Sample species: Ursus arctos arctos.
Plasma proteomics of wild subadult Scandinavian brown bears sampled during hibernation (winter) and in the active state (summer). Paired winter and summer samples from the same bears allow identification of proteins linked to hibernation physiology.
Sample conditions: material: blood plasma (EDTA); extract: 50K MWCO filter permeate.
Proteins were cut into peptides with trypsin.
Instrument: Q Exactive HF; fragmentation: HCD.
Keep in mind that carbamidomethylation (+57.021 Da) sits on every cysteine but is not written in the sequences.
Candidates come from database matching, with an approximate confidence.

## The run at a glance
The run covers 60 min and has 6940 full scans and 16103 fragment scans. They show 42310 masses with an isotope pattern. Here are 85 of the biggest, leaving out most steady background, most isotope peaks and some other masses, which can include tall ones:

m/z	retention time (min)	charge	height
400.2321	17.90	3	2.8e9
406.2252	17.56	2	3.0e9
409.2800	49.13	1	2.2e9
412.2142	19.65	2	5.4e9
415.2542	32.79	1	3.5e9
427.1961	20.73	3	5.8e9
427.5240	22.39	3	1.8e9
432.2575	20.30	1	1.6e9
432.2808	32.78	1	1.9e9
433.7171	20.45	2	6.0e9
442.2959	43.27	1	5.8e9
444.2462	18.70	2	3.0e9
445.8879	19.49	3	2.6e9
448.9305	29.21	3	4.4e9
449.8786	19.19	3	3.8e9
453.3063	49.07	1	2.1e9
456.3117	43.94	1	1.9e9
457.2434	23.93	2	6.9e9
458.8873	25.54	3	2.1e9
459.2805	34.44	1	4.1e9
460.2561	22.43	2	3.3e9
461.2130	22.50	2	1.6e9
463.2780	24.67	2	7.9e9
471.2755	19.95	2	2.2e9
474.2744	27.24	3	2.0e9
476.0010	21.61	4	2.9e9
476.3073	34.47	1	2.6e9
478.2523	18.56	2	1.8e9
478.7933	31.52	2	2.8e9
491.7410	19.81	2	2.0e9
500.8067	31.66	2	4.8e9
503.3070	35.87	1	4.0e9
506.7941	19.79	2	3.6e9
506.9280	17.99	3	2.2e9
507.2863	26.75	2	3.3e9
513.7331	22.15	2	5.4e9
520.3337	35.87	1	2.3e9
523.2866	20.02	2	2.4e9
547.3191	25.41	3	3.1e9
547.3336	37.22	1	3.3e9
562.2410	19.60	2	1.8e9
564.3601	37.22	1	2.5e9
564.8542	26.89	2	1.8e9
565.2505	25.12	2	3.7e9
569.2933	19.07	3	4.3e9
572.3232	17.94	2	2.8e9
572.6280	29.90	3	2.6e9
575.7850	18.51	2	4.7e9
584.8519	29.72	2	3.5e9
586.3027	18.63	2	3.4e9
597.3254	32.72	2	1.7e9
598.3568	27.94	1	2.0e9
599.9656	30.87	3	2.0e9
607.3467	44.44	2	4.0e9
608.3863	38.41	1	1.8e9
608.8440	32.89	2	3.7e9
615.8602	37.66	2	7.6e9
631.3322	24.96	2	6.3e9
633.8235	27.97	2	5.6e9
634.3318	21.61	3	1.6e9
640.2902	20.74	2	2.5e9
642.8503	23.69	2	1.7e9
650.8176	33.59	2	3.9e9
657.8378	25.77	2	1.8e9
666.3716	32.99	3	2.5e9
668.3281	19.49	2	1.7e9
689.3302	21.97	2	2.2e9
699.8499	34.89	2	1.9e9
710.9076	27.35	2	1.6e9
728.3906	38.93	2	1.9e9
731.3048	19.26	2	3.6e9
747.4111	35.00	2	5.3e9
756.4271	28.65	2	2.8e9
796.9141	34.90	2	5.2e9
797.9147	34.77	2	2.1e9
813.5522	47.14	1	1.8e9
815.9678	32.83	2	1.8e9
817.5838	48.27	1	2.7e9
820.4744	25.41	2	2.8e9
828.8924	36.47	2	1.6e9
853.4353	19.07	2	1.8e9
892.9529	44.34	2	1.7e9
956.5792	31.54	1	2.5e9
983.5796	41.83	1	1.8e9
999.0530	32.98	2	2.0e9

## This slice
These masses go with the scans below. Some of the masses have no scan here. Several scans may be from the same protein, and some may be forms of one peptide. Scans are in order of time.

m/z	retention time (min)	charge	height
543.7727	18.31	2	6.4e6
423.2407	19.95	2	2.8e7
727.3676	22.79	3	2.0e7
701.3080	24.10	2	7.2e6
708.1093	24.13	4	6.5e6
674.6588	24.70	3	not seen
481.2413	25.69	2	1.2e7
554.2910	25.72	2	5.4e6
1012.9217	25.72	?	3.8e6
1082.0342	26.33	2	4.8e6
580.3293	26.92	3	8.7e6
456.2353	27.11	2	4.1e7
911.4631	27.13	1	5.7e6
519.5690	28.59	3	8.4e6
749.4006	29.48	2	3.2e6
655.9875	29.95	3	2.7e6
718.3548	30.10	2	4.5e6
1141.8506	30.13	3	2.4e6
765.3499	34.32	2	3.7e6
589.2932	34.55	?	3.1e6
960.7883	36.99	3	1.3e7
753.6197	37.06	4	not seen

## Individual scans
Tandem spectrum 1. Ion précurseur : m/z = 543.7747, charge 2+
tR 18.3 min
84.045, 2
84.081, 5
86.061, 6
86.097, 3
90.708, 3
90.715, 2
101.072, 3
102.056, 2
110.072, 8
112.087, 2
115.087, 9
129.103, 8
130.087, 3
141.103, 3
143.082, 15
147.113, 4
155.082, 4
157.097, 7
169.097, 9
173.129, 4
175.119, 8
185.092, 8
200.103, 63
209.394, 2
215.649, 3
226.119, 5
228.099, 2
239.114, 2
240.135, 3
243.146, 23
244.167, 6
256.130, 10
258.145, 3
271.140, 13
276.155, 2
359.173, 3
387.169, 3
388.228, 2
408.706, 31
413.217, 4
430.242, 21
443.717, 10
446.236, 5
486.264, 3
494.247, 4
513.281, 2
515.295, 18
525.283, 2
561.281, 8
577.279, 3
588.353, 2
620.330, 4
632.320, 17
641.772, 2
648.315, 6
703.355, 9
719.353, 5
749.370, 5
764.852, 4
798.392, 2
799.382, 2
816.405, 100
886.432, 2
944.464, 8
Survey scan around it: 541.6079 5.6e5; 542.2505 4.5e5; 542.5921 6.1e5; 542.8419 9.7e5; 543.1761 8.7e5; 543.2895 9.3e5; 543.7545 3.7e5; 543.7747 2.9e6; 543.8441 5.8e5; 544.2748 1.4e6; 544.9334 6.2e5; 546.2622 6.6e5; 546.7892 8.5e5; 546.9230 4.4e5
Putative IDs:
1. AAGAPAAM(ox)PASR, probability 98%
Protein: Golgi membrane protein 1 isoform X1 (GOLM1, A0A8M1F238, Ursus maritimus)
Annotation: 112.087 R-NH3 immonium; 115.087 a2; 141.103 internal-AP-CO; 143.082 b2; 169.097 internal-AP; 175.119 y1; 200.103 b3; 226.119 internal-GAP; 240.135 internal-APA; 243.146 a4; 256.130 internal-PAS; 271.140 b4; 387.169 internal-PAAM(ox); 408.706 y8 2+; 413.217 y4-NH3; 430.242 y4; 513.281 y5-CH4SO; 577.279 y5; 648.315 y6; 719.353 y7; 798.392 y8-H2O; 799.382 y8-NH3; 816.405 y8; 944.464 y10

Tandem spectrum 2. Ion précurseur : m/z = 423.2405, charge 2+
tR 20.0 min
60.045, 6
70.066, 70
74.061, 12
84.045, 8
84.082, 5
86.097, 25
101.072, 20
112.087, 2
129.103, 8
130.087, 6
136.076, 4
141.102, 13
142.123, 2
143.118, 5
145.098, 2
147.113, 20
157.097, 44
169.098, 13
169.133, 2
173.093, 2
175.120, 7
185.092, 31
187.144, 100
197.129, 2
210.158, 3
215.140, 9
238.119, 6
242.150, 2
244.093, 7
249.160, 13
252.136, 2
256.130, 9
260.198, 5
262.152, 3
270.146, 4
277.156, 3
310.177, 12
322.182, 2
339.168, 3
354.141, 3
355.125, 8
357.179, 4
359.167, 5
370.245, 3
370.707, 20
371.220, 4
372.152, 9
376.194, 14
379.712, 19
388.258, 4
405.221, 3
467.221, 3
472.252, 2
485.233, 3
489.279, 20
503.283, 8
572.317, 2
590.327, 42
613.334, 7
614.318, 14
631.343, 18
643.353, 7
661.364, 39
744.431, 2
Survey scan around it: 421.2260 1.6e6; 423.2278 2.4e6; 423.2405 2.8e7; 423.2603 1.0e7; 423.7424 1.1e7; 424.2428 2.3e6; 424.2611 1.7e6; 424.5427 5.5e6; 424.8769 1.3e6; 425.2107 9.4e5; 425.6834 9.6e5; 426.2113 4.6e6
Putative IDs:
1. TLQDQLK, probability 99%
Protein: Golgi membrane protein 1 isoform X1 (GOLM1, A0A8M1F238, Ursus maritimus)
Annotation: 74.061 a1; 84.045 Q-NH3 immonium; 84.082 K-NH3 immonium; 86.097 L/I immonium; 101.072 Q immonium; 129.103 y1-H2O; 130.087 y1-NH3; 147.113 y1; 187.144 a2; 197.129 b2-H2O; 215.140 b2; 260.198 y2; 357.179 internal-LQD; 370.245 y3-H2O; 372.152 internal-QDQ; 388.258 y3; 503.283 y4; 613.334 y5-H2O; 614.318 y5-NH3; 631.343 y5; 744.431 y6

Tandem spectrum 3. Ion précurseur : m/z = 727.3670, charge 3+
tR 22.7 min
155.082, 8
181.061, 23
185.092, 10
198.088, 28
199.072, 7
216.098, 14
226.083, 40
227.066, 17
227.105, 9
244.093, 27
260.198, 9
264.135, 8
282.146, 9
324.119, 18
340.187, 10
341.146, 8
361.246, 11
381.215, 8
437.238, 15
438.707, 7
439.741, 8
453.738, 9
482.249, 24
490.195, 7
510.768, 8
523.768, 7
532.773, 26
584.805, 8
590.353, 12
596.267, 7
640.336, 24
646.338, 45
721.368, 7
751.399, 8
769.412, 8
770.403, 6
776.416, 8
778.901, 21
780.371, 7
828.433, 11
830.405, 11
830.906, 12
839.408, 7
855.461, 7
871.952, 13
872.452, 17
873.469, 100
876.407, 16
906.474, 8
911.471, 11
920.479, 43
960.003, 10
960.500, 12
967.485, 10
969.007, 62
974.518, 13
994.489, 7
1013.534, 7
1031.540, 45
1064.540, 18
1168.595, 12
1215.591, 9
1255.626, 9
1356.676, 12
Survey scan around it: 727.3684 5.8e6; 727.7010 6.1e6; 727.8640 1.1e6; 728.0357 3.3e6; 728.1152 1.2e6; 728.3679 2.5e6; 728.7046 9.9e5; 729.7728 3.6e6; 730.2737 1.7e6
Putative IDs:
1. QDPPSVSITSHGTPGETQTLK, probability 99%
Protein: Alpha-2-glycoprotein 1, zinc-binding (AZGP1, A0A452QYK8, Ursus americanus)
Annotation: 155.082 internal-PG; 185.092 internal-PS; 216.098 a2; 226.083 b2-H2O; 227.066 b2-NH3; 244.093 b2; 260.198 y2; 264.135 internal-PPS-H2O; 282.146 internal-PPS; 324.119 b3-NH3; 341.146 b3; 361.246 y3; 381.215 internal-PPSV; 437.238 y8 2+; 584.805 y11 2+; 590.353 y5; 646.338 y19 3+; 721.368 precursor-H2O 3+; 776.416 y7; 778.901 y15 2+; 828.433 y16 2+; 855.461 y8-H2O; 871.952 y17 2+; 872.452 y17 2+ 13C; 873.469 y8; 911.471 y18-H2O 2+; 920.479 y18 2+; 960.003 y19-H2O 2+; 960.500 y19-NH3 2+; 969.007 y19 2+; 974.518 y9; 994.489 b10-H2O; 1013.534 y10-H2O; 1031.540 y10; 1168.595 y11; 1255.626 y12; 1356.676 y13

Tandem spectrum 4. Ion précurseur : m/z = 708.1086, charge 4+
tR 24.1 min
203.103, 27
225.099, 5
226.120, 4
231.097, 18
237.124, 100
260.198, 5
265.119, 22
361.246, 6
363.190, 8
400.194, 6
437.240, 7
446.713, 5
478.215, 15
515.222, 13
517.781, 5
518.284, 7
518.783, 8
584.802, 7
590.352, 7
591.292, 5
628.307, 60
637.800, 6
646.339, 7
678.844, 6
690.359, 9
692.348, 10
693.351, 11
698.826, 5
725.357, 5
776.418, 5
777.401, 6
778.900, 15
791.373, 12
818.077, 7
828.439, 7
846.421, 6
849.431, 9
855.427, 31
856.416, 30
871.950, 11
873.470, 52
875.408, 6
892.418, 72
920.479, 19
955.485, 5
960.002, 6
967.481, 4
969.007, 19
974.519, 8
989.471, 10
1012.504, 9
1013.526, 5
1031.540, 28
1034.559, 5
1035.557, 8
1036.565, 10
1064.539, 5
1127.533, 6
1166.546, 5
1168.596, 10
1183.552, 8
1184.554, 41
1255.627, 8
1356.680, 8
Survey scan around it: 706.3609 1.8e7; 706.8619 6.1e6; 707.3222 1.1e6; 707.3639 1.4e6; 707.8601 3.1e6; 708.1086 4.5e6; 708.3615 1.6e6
Putative IDs:
1. TYLDRQDPPSVSITSHGTPGETQTLK at M+1, probability 99%
Protein: Alpha-2-glycoprotein 1, zinc-binding (AZGP1, A0A452QYK8, Ursus americanus)
Annotation: 203.103 internal-ET-CO; 225.099 internal-SH; 231.097 internal-ET; 237.124 a2; 260.198 y2; 265.119 b2; 361.246 y3; 400.194 internal-DRQ; 437.240 y8 2+; 446.713 b7 2+; 515.222 internal-DRQD; 584.802 y11 2+; 590.352 y5; 646.339 y19 3+; 678.844 y13 2+; 776.418 y7; 778.900 y15 2+; 828.439 y16 2+; 871.950 y17 2+; 873.470 y8; 892.418 b7; 920.479 y18 2+; 960.002 y19-H2O 2+; 969.007 y19 2+; 974.519 y9; 989.471 b8; 1013.526 y10-H2O; 1031.540 y10; 1168.596 y11; 1255.627 y12; 1356.680 y13

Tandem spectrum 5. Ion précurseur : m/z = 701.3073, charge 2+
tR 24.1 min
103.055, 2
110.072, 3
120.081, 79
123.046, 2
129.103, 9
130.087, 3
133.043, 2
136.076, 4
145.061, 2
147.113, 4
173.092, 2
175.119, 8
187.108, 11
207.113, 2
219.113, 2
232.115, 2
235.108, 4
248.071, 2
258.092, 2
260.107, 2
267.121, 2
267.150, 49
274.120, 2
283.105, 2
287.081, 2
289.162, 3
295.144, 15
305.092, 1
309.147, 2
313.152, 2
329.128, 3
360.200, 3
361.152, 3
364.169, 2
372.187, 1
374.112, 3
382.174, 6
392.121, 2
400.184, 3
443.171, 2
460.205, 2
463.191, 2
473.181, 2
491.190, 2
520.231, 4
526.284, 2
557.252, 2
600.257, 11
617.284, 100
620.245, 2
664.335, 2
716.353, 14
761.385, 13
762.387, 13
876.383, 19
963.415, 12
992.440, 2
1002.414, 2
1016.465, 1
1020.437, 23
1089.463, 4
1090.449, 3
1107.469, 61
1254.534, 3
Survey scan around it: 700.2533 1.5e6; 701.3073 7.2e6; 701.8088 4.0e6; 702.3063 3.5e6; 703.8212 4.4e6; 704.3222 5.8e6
Putative IDs:
1. FFSGSCVPCANR, probability 99%
Protein: Inhibitor of carbonic anhydrase isoform X1 (LOC103678998, A0A384DI55, Ursus maritimus)
Annotation: 120.081 F immonium; 133.043 C(cam) immonium; 145.061 internal-SG; 175.119 y1; 207.113 internal-FS-CO; 235.108 internal-FS; 248.071 internal-SC; 258.092 internal-PC; 260.107 internal-CV; 267.150 a2; 287.081 internal-GSC-H2O; 289.162 y2; 295.144 b2; 305.092 internal-GSC; 329.128 internal-PCA; 360.200 y3; 364.169 b3-H2O; 382.174 b3; 392.121 internal-SGSC; 443.171 internal-PCAN; 520.231 y4; 600.257 y5-NH3; 617.284 y5; 716.353 y6; 876.383 y7; 963.415 y8; 1020.437 y9; 1089.463 y10-H2O; 1090.449 y10-NH3; 1107.469 y10; 1254.534 y11

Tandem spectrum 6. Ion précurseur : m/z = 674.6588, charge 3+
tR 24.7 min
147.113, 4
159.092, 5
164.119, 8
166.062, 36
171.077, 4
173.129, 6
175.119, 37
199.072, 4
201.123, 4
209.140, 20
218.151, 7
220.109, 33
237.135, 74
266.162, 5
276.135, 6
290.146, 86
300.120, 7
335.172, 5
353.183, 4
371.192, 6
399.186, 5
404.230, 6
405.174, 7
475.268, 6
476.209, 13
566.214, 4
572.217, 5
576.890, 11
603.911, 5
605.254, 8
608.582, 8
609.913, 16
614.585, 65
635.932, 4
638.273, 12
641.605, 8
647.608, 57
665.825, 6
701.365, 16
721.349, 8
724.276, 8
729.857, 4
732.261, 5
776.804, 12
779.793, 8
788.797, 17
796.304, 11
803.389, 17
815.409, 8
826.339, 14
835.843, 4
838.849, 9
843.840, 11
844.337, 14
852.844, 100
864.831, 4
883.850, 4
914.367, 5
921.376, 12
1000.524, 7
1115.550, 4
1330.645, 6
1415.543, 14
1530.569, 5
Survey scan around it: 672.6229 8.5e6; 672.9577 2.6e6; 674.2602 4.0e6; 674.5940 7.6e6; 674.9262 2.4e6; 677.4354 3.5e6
Putative IDs:
1. ESTVFQNTDGKNPEAWAK, probability 90%
Protein: Inhibitor of carbonic anhydrase isoform X1 (LOC103678998, A0A384DI55, Ursus maritimus)
Annotation: 147.113 y1; 159.092 W immonium; 199.072 b2-H2O; 201.123 y2-NH3; 218.151 y2; 300.120 b3-H2O; 399.186 b4-H2O; 404.230 y3; 475.268 y4; 665.825 y12 2+; 701.365 y6; 721.349 y13-NH3 2+; 729.857 y13 2+; 803.389 y14 2+; 815.409 y7; 1000.524 y9; 1115.550 y10; 1330.645 y12

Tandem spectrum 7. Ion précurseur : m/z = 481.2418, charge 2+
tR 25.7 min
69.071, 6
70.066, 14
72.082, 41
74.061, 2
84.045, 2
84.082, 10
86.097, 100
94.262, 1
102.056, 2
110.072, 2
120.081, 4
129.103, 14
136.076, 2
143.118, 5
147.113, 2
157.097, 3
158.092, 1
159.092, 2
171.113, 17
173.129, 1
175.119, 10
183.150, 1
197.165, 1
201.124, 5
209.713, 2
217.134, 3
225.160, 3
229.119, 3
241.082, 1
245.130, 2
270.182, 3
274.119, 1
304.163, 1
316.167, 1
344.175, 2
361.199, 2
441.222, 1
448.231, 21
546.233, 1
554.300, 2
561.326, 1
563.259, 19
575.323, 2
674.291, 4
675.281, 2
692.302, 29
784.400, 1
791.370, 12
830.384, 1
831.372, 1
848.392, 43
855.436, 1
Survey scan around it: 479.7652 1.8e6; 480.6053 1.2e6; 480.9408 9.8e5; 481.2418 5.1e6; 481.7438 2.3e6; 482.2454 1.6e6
Putative IDs:
1. IGVEDSWR, probability 99%
Protein: Inhibitor of carbonic anhydrase isoform X1 (LOC103678998, A0A384DI55, Ursus maritimus)
Annotation: 72.082 V immonium; 84.045 E-H2O immonium; 86.097 L/I immonium; 102.056 E immonium; 129.103 internal-GV-CO; 143.118 a2; 157.097 internal-GV; 158.092 y1-NH3; 159.092 W immonium; 171.113 b2; 175.119 y1; 201.124 internal-VE-CO; 229.119 internal-VE; 270.182 b3; 274.119 internal-SW; 344.175 y2-NH3; 361.199 y2; 448.231 y3; 546.233 y4-NH3; 563.259 y4; 674.291 y5-H2O; 675.281 y5-NH3; 692.302 y5; 791.370 y6; 830.384 y7-H2O; 831.372 y7-NH3; 848.392 y7

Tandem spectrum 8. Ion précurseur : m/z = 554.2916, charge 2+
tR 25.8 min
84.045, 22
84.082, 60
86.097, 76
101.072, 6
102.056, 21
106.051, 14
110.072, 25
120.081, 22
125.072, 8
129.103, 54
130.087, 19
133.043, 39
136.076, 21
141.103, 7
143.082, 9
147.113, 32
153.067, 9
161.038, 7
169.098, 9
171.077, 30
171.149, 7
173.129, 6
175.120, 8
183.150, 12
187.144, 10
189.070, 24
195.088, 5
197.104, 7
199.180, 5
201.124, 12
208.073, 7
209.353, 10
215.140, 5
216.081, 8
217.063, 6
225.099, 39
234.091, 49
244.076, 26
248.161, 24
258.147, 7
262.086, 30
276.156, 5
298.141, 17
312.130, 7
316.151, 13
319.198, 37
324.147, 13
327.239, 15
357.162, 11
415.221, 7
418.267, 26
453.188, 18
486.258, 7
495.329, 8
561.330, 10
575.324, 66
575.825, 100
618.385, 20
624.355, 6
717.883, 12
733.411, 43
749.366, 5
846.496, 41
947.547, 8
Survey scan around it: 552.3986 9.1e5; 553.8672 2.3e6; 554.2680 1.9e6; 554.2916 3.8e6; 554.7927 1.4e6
Putative IDs:
1. CTLDSIVATK, probability 99%
Protein: Resistin-like beta (RETNLB, A0A384DDD9, Ursus maritimus)
Annotation: 84.082 K-NH3 immonium; 86.097 L/I immonium; 129.103 y1-H2O; 130.087 y1-NH3; 133.043 a1; 147.113 y1; 234.091 a2; 244.076 b2-H2O; 248.161 y2; 262.086 b2; 298.141 internal-LDS-H2O; 316.151 internal-LDS; 319.198 y3; 357.162 b3-H2O; 415.221 internal-DSIV; 418.267 y4; 618.385 y6; 733.411 y7; 846.496 y8; 947.547 y9

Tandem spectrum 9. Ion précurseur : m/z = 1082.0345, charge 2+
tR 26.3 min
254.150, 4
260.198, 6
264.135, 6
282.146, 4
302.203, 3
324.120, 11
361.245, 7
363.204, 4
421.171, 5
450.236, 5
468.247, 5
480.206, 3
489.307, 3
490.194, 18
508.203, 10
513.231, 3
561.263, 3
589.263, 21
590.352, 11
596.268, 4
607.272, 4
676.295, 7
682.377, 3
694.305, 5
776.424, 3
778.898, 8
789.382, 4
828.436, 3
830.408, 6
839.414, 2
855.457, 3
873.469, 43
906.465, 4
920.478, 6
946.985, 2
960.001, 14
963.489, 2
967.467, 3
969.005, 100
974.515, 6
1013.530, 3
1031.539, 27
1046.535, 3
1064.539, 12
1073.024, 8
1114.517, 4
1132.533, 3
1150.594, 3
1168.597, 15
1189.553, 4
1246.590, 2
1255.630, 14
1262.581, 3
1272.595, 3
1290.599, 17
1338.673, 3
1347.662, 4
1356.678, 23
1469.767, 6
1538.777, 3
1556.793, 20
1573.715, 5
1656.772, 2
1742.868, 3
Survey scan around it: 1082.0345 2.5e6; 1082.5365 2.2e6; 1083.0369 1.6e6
Against scan 3, the neutral mass is about 17.02 Da lighter. The peaks in common include that scan's y10, y11, y12, y13, y15 2+, y16 2+, y18 2+ and y19 2+. Moved by the same mass: scan 3's b3 to 324.120.
Putative IDs:
1. (pyro)-QDPPSVSITSHGTPGETQTLK, probability 99%
Protein: Alpha-2-glycoprotein 1, zinc-binding (AZGP1, A0A452QYK8, Ursus americanus)
Annotation: 260.198 y2; 264.135 internal-PPS-H2O; 282.146 internal-PPS; 324.120 b3; 361.245 y3; 421.171 b4; 468.247 internal-PPSVS; 480.206 a5; 489.307 y4; 490.194 b5-H2O; 508.203 b5; 513.231 internal-PGETQ; 589.263 b6-H2O; 590.352 y5; 607.272 b6; 676.295 b7-H2O; 694.305 b7; 776.424 y7; 778.898 y15 2+; 789.382 b8-H2O; 828.436 y16 2+; 855.457 y8-H2O; 873.469 y8; 920.478 y18 2+; 960.001 y19-H2O 2+; 969.005 y19 2+; 974.515 y9; 1013.530 y10-H2O; 1031.539 y10; 1073.024 precursor-H2O 2+; 1114.517 b11-H2O; 1132.533 b11; 1150.594 y11-H2O; 1168.597 y11; 1189.553 b12; 1255.630 y12; 1272.595 b13-H2O; 1290.599 b13; 1338.673 y13-H2O; 1356.678 y13; 1469.767 y14; 1538.777 y15-H2O; 1556.793 y15; 1573.715 b16

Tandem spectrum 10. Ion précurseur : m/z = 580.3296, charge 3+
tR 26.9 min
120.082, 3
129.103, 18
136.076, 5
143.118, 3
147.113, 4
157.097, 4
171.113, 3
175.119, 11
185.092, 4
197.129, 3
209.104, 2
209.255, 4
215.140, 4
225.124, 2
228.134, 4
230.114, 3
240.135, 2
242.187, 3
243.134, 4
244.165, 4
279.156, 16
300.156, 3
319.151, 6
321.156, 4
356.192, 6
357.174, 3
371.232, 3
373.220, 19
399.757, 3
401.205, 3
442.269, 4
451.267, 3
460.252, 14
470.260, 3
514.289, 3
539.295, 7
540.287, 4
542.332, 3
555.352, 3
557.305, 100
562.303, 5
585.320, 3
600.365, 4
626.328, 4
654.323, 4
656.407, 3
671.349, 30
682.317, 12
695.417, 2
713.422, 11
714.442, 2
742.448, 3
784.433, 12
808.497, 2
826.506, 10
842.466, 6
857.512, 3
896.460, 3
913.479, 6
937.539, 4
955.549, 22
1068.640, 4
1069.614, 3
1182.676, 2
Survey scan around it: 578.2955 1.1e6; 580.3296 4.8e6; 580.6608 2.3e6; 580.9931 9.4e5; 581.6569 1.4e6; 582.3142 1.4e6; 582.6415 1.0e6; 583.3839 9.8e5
Putative IDs:
1. IKEALTGLELNPSPTR, probability 95%
Protein: Resistin-like beta (RETNLB, A0A384DDD9, Ursus maritimus)
Annotation: 143.118 internal-GL-CO; 157.097 internal-PS-CO; 171.113 internal-GL; 175.119 y1; 185.092 internal-PS; 197.129 internal-LT-H2O; 215.140 internal-LT; 225.124 internal-LE-H2O; 228.134 internal-LN; 242.187 b2; 243.134 internal-LE; 279.156 y5 2+; 300.156 internal-GLE; 356.192 y3-NH3; 371.232 b3; 373.220 y3; 401.205 internal-TGLE; 442.269 b4; 460.252 y4; 470.260 internal-LELN; 539.295 y5-H2O; 555.352 b5; 557.305 y5; 654.323 y6-NH3; 671.349 y6; 695.417 b7-H2O; 713.422 b7; 784.433 y7; 808.497 b8-H2O; 826.506 b8; 913.479 y8; 937.539 b9-H2O; 955.549 b9; 1068.640 b10; 1182.676 b11

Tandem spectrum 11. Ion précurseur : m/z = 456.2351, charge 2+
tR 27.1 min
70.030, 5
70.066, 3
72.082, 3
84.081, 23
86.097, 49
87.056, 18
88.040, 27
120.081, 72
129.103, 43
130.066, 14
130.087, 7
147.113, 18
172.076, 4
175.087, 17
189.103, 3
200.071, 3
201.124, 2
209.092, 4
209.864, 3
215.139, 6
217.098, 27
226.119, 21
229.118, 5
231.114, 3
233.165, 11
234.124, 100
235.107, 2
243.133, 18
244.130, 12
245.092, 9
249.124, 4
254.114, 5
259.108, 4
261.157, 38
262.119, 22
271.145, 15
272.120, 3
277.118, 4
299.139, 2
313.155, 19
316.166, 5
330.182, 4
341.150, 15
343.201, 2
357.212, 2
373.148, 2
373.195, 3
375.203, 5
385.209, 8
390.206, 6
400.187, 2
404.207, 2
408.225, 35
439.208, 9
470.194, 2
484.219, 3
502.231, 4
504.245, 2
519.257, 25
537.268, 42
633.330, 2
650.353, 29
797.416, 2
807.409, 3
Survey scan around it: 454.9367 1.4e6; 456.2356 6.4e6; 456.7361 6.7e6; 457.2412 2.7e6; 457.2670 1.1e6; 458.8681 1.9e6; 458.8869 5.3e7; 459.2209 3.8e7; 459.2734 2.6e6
Putative IDs:
1. NFIEFNK, probability 99%
Protein: Alpha-2-glycoprotein 1, zinc-binding (AZGP1, A0A452QYK8, Ursus americanus)
Annotation: 84.081 K-NH3 immonium; 86.097 L/I immonium; 87.056 a1; 120.081 F immonium; 129.103 y1-H2O; 130.087 y1-NH3; 147.113 y1; 215.139 internal-IE-CO; 234.124 a2; 243.133 internal-IE; 244.130 y2-NH3; 245.092 b2-NH3; 249.124 internal-EF-CO; 259.108 internal-EF-H2O; 261.157 y2; 262.119 b2; 277.118 internal-EF; 375.203 b3; 390.206 y6-H2O 2+; 408.225 y3; 504.245 b4; 519.257 y4-H2O; 537.268 y4; 633.330 y5-NH3; 650.353 y5; 797.416 y6

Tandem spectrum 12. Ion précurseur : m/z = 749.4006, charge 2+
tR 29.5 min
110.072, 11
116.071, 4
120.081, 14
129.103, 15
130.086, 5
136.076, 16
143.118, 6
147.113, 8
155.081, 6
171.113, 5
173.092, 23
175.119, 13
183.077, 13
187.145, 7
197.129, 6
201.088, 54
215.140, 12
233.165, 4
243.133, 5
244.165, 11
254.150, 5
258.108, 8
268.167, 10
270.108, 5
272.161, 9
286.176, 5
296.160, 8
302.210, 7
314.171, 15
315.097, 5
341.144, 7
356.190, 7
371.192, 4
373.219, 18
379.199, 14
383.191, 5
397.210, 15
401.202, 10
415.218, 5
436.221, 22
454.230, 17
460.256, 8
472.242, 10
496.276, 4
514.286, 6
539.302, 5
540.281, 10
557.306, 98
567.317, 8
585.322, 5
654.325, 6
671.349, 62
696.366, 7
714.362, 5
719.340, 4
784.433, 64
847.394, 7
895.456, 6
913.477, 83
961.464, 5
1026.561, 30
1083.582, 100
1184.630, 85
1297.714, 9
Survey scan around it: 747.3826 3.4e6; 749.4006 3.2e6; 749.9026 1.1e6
Compared with scan 10, the neutral mass is about 241.18 Da lighter. Shared peaks include that scan's y1, y3, y4, y5, y6, y7 and y8. Shifted by that mass: that scan's b4 to 201.088 (b2 here), b5 to 314.171 (b3 here), b7 to 472.242 (b5 here), b8 to 585.322 (b6 here), b9 to 714.362 (b7 here).
Putative IDs:
1. EALTGLELNPSPTR, probability 99%
Protein: Resistin-like beta (RETNLB, A0A384DDD9, Ursus maritimus)
Annotation: 143.118 internal-GL-CO; 171.113 internal-GL; 173.092 a2; 175.119 y1; 183.077 b2-H2O; 187.145 internal-LT-CO; 197.129 internal-LT-H2O; 201.088 b2; 215.140 internal-LT; 243.133 internal-LE; 254.150 internal-LTG-H2O; 272.161 internal-LTG; 286.176 a3; 296.160 b3-H2O; 314.171 b3; 356.190 y3-NH3; 373.219 y3; 383.191 internal-PSPT; 397.210 b4-H2O; 401.202 internal-TGLE; 415.218 b4; 454.230 b5-H2O; 460.256 y4; 472.242 b5; 540.281 y5-NH3; 557.306 y5; 567.317 b6-H2O; 585.322 b6; 654.325 y6-NH3; 671.349 y6; 714.362 b7; 784.433 y7; 913.477 y8; 1026.561 y9; 1083.582 y10; 1184.630 y11; 1297.714 y12

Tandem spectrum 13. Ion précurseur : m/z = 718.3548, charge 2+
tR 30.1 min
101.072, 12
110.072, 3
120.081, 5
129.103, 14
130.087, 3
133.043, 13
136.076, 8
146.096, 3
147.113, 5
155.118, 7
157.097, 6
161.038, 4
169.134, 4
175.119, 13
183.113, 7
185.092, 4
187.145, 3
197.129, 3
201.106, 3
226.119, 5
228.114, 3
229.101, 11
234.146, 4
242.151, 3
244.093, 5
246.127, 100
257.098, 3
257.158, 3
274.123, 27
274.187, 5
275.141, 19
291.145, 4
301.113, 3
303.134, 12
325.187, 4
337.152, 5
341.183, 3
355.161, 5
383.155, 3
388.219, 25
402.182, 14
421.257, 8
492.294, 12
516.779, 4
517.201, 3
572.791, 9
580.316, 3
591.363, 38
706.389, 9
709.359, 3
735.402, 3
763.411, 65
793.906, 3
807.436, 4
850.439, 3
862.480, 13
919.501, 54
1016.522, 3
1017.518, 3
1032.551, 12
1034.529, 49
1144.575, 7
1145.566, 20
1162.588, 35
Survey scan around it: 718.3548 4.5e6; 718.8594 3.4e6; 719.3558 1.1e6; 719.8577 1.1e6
Putative IDs:
1. CLQDGVGDVAFVR, probability 99%
Protein: Inhibitor of carbonic anhydrase isoform X1 (LOC103678998, A0A384DI55, Ursus maritimus)
Annotation: 101.072 Q immonium; 120.081 F immonium; 129.103 internal-GV-CO; 133.043 a1; 157.097 internal-GV; 175.119 y1; 242.151 internal-LQ; 244.093 internal-QD; 246.127 a2; 257.158 y2-NH3; 274.123 b2; 274.187 y2; 301.113 internal-QDG; 402.182 b3; 421.257 y3; 492.294 y4; 572.791 y11-H2O 2+; 591.363 y5; 706.389 y6; 763.411 y7; 862.480 y8; 919.501 y9; 1016.522 y10-H2O; 1017.518 y10-H2O 13C; 1034.529 y10; 1144.575 y11-H2O; 1145.566 y11-NH3; 1162.588 y11

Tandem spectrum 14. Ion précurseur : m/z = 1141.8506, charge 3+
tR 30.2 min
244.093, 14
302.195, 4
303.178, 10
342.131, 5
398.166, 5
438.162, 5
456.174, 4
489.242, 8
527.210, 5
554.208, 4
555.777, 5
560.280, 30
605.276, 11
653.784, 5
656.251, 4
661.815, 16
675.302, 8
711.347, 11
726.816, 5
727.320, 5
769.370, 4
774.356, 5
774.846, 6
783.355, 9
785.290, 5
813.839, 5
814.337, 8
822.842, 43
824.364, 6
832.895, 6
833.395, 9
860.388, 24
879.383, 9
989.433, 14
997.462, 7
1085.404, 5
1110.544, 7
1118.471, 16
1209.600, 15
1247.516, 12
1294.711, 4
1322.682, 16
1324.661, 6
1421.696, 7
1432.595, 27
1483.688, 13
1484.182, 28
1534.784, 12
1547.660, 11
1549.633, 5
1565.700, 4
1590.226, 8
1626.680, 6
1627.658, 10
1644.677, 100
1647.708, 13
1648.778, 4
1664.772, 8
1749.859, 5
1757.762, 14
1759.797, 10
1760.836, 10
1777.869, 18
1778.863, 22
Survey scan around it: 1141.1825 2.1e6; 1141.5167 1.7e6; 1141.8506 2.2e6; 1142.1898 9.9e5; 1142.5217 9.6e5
Putative IDs:
1. ENPDPEDLEREQLVIPDGQEEEGQDAGEAGR at M+2, probability 99%
Protein: Golgi membrane protein 1 isoform X1 (GOLM1, A0A8M1F238, Ursus maritimus)
Annotation: 244.093 b2; 303.178 y3; 342.131 internal-DPE; 398.166 internal-PDGQ; 438.162 b4-H2O; 456.174 b4; 489.242 y5; 527.210 internal-PDGQE; 554.208 internal-PDPED; 560.280 y6; 653.784 b11-H2O 2+; 656.251 internal-PDGQEE; 675.302 y7; 726.816 b12 2+; 727.320 b12 2+ 13C; 774.356 b13-H2O 2+; 774.846 b13-NH3 2+; 783.355 b13 2+; 813.839 y16-H2O 2+; 814.337 y16-H2O 2+ 13C; 822.842 y16 2+; 832.895 b14 2+; 833.395 b14 2+ 13C; 860.388 y9; 879.383 y17 2+; 989.433 y10; 1118.471 y11; 1247.516 y12; 1432.595 y14; 1483.688 y27 2+; 1484.182 y27 2+ 13C; 1565.700 b13; 1627.658 y16-NH3; 1644.677 y16; 1664.772 b14; 1749.859 a15; 1757.762 y17; 1760.836 b15-NH3; 1777.869 b15; 1778.863 b15 13C

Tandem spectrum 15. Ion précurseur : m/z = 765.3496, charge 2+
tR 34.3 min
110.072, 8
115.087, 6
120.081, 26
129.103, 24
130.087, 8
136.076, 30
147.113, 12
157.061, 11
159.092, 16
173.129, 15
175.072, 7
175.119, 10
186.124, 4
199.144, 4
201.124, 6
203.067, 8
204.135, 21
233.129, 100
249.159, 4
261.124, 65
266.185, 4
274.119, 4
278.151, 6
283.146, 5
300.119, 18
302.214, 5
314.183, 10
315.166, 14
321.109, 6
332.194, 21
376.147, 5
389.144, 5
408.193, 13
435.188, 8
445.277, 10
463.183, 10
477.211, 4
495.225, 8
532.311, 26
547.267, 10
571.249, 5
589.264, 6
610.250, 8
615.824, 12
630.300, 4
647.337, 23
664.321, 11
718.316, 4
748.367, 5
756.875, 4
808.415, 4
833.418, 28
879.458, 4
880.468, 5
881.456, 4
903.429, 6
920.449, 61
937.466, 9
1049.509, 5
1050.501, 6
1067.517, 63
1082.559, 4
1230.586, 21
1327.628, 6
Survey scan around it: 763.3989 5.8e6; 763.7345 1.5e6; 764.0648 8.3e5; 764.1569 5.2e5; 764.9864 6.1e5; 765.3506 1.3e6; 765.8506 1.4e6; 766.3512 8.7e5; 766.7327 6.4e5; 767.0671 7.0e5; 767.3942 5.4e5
Putative IDs:
1. SDPYFSWDSLQGK, probability 99%
Protein: Inhibitor of carbonic anhydrase isoform X1 (LOC103678998, A0A384DI55, Ursus maritimus)
Annotation: 120.081 F immonium; 129.103 y1-H2O; 130.087 y1-NH3; 136.076 Y immonium; 147.113 y1; 159.092 W immonium; 173.129 internal-SL-CO; 175.072 a2; 186.124 y2-H2O; 201.124 internal-SL; 203.067 b2; 204.135 y2; 233.129 internal-PY-CO; 261.124 internal-PY; 274.119 internal-SW; 300.119 b3; 314.183 y3-H2O; 315.166 y3-NH3; 332.194 y3; 389.144 internal-SWD; 408.193 internal-PYF; 435.188 a4; 445.277 y4; 463.183 b4; 495.225 internal-PYFS; 532.311 y5; 610.250 b5; 647.337 y6; 664.321 y11 2+; 833.418 y7; 903.429 y8-NH3; 920.449 y8; 1049.509 y9-H2O; 1067.517 y9; 1230.586 y10; 1327.628 y11

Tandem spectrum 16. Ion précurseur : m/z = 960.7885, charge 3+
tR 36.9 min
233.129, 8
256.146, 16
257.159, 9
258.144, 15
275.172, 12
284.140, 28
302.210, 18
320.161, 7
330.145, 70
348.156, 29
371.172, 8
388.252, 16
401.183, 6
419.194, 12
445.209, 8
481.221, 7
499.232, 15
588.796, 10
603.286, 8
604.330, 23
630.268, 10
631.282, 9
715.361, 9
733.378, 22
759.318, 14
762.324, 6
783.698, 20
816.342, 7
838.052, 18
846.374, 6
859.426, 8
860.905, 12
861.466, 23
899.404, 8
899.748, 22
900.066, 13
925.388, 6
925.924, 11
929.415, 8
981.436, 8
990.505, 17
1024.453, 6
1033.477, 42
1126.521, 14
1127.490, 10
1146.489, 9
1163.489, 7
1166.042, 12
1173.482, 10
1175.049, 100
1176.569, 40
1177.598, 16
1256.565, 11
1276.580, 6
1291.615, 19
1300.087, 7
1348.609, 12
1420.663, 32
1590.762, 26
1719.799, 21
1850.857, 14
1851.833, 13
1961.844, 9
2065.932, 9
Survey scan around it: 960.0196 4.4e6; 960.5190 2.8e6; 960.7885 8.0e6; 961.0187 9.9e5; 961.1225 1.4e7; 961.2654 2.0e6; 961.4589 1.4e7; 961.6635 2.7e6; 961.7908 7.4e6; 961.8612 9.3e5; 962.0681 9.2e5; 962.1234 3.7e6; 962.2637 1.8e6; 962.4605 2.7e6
Putative IDs:
1. AIPSYPWSQMEGIEDWEKESELQK, probability 99%
Protein: Alpha-2-glycoprotein 1, zinc-binding (AZGP1, A0A452QYK8, Ursus americanus)
Annotation: 256.146 internal-PW-CO; 257.159 y2-H2O; 258.144 y2-NH3; 275.172 y2; 284.140 internal-PW; 330.145 internal-PSY-H2O; 348.156 internal-PSY; 371.172 internal-PWS; 388.252 y3; 445.209 internal-PSYP; 499.232 internal-PWSQ; 588.796 y9 2+; 604.330 y5; 630.268 internal-PWSQM; 631.282 internal-PSYPW; 715.361 y6-H2O; 733.378 y6; 861.466 y7; 899.404 y22 3+; 925.924 y15 2+; 981.436 y16-NH3 2+; 990.505 y8; 1024.453 y17-H2O 2+; 1033.477 y17 2+; 1126.521 y18 2+; 1166.042 y19-H2O 2+; 1175.049 y19 2+; 1176.569 y9; 1256.565 y20 2+; 1291.615 y10; 1300.087 y21 2+; 1348.609 y22 2+; 1420.663 y11; 1590.762 y13; 1719.799 y14; 1850.857 y15; 1961.844 y16-NH3; 2065.932 y17

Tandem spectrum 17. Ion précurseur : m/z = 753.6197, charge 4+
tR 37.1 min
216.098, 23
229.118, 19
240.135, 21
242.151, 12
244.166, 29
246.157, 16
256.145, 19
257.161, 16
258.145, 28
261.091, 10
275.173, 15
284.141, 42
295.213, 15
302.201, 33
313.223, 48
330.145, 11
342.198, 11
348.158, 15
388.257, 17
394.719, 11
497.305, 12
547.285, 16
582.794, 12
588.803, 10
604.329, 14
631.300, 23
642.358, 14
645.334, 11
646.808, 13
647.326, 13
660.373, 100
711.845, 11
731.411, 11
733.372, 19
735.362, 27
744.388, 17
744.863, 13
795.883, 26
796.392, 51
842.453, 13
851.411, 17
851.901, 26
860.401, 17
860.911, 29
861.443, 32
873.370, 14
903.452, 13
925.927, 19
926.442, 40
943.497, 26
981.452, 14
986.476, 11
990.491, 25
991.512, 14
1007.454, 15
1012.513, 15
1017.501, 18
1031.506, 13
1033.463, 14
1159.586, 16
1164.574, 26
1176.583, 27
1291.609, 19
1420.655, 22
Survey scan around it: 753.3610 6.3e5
Putative IDs:
1. KAIPSYPWSQMEGIEDWEKESELQK at M+3, probability 99%
Protein: Alpha-2-glycoprotein 1, zinc-binding (AZGP1, A0A452QYK8, Ursus americanus)
Annotation: 216.098 internal-SQ; 242.151 internal-LQ; 256.145 internal-PW-CO; 257.161 y2-H2O; 258.145 y2-NH3; 261.091 internal-ME; 275.173 y2; 284.141 internal-PW; 295.213 b3-H2O; 313.223 b3; 388.257 y3; 497.305 b5; 588.803 y9 2+; 604.329 y5; 642.358 b6-H2O; 645.334 b11 2+; 660.373 b6; 733.372 y6; 795.883 y13 2+; 796.392 y13 2+ 13C; 851.411 y14-H2O 2+; 851.901 y14-NH3 2+; 860.401 y14 2+; 925.927 y15 2+; 943.497 b8; 981.452 y16-NH3 2+; 990.491 y8; 1012.513 b9-H2O; 1033.463 y17 2+; 1159.586 y9-NH3; 1176.583 y9; 1291.609 y10; 1420.655 y11

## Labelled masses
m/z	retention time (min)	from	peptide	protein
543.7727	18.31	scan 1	AAGAPAAM(ox)PASR	GOLM1
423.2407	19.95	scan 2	TLQDQLK	GOLM1
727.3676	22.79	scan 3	QDPPSVSITSHGTPGETQTLK	AZGP1
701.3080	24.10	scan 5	FFSGSCVPCANR	Inhibitor of carbonic anhydrase isoform X1 (A0A384DI55)
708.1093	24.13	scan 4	TYLDRQDPPSVSITSHGTPGETQTLK at M+1	AZGP1
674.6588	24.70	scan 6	ESTVFQNTDGKNPEAWAK	Inhibitor of carbonic anhydrase isoform X1 (A0A384DI55)
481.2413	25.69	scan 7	IGVEDSWR	Inhibitor of carbonic anhydrase isoform X1 (A0A384DI55)
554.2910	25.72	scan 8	CTLDSIVATK	RETNLB
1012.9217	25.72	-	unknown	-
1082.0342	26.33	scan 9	(pyro)-QDPPSVSITSHGTPGETQTLK	AZGP1
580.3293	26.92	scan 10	IKEALTGLELNPSPTR	RETNLB
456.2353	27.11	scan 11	NFIEFNK	AZGP1
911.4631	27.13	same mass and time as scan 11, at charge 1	NFIEFNK	AZGP1
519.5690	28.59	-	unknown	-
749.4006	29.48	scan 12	EALTGLELNPSPTR	RETNLB
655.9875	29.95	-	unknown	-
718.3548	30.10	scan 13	CLQDGVGDVAFVR	Inhibitor of carbonic anhydrase isoform X1 (A0A384DI55)
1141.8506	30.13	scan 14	ENPDPEDLEREQLVIPDGQEEEGQDAGEAGR at M+2	GOLM1
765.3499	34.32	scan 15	SDPYFSWDSLQGK	Inhibitor of carbonic anhydrase isoform X1 (A0A384DI55)
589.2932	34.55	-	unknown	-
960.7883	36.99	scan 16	AIPSYPWSQMEGIEDWEKESELQK	AZGP1
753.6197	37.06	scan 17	KAIPSYPWSQMEGIEDWEKESELQK at M+3	AZGP1

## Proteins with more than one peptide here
- Scans 1, 2 and 14: 3 peptides of Golgi membrane protein 1 isoform X1 (GOLM1, A0A8M1F238, Ursus maritimus). These scans cover residues 119-125 and 296-338 of its 399 residues.
- Scans 3, 4, 9, 11, 16 and 17: 5 peptides of Alpha-2-glycoprotein 1, zinc-binding (AZGP1, A0A452QYK8, Ursus americanus). These scans cover residues 67-91, 143-149 and 199-224 of its 311 residues.
- Scans 5, 6, 7, 13 and 15: 5 peptides of Inhibitor of carbonic anhydrase isoform X1 (LOC103678998, A0A384DI55, Ursus maritimus). These scans cover residues 171-182, 217-229, 351-358, 454-466 and 556-573 of its 699 residues.
- Scans 8, 10 and 12: 3 peptides of Resistin-like beta (RETNLB, A0A384DDD9, Ursus maritimus). These scans cover residues 24-49 of its 109 residues.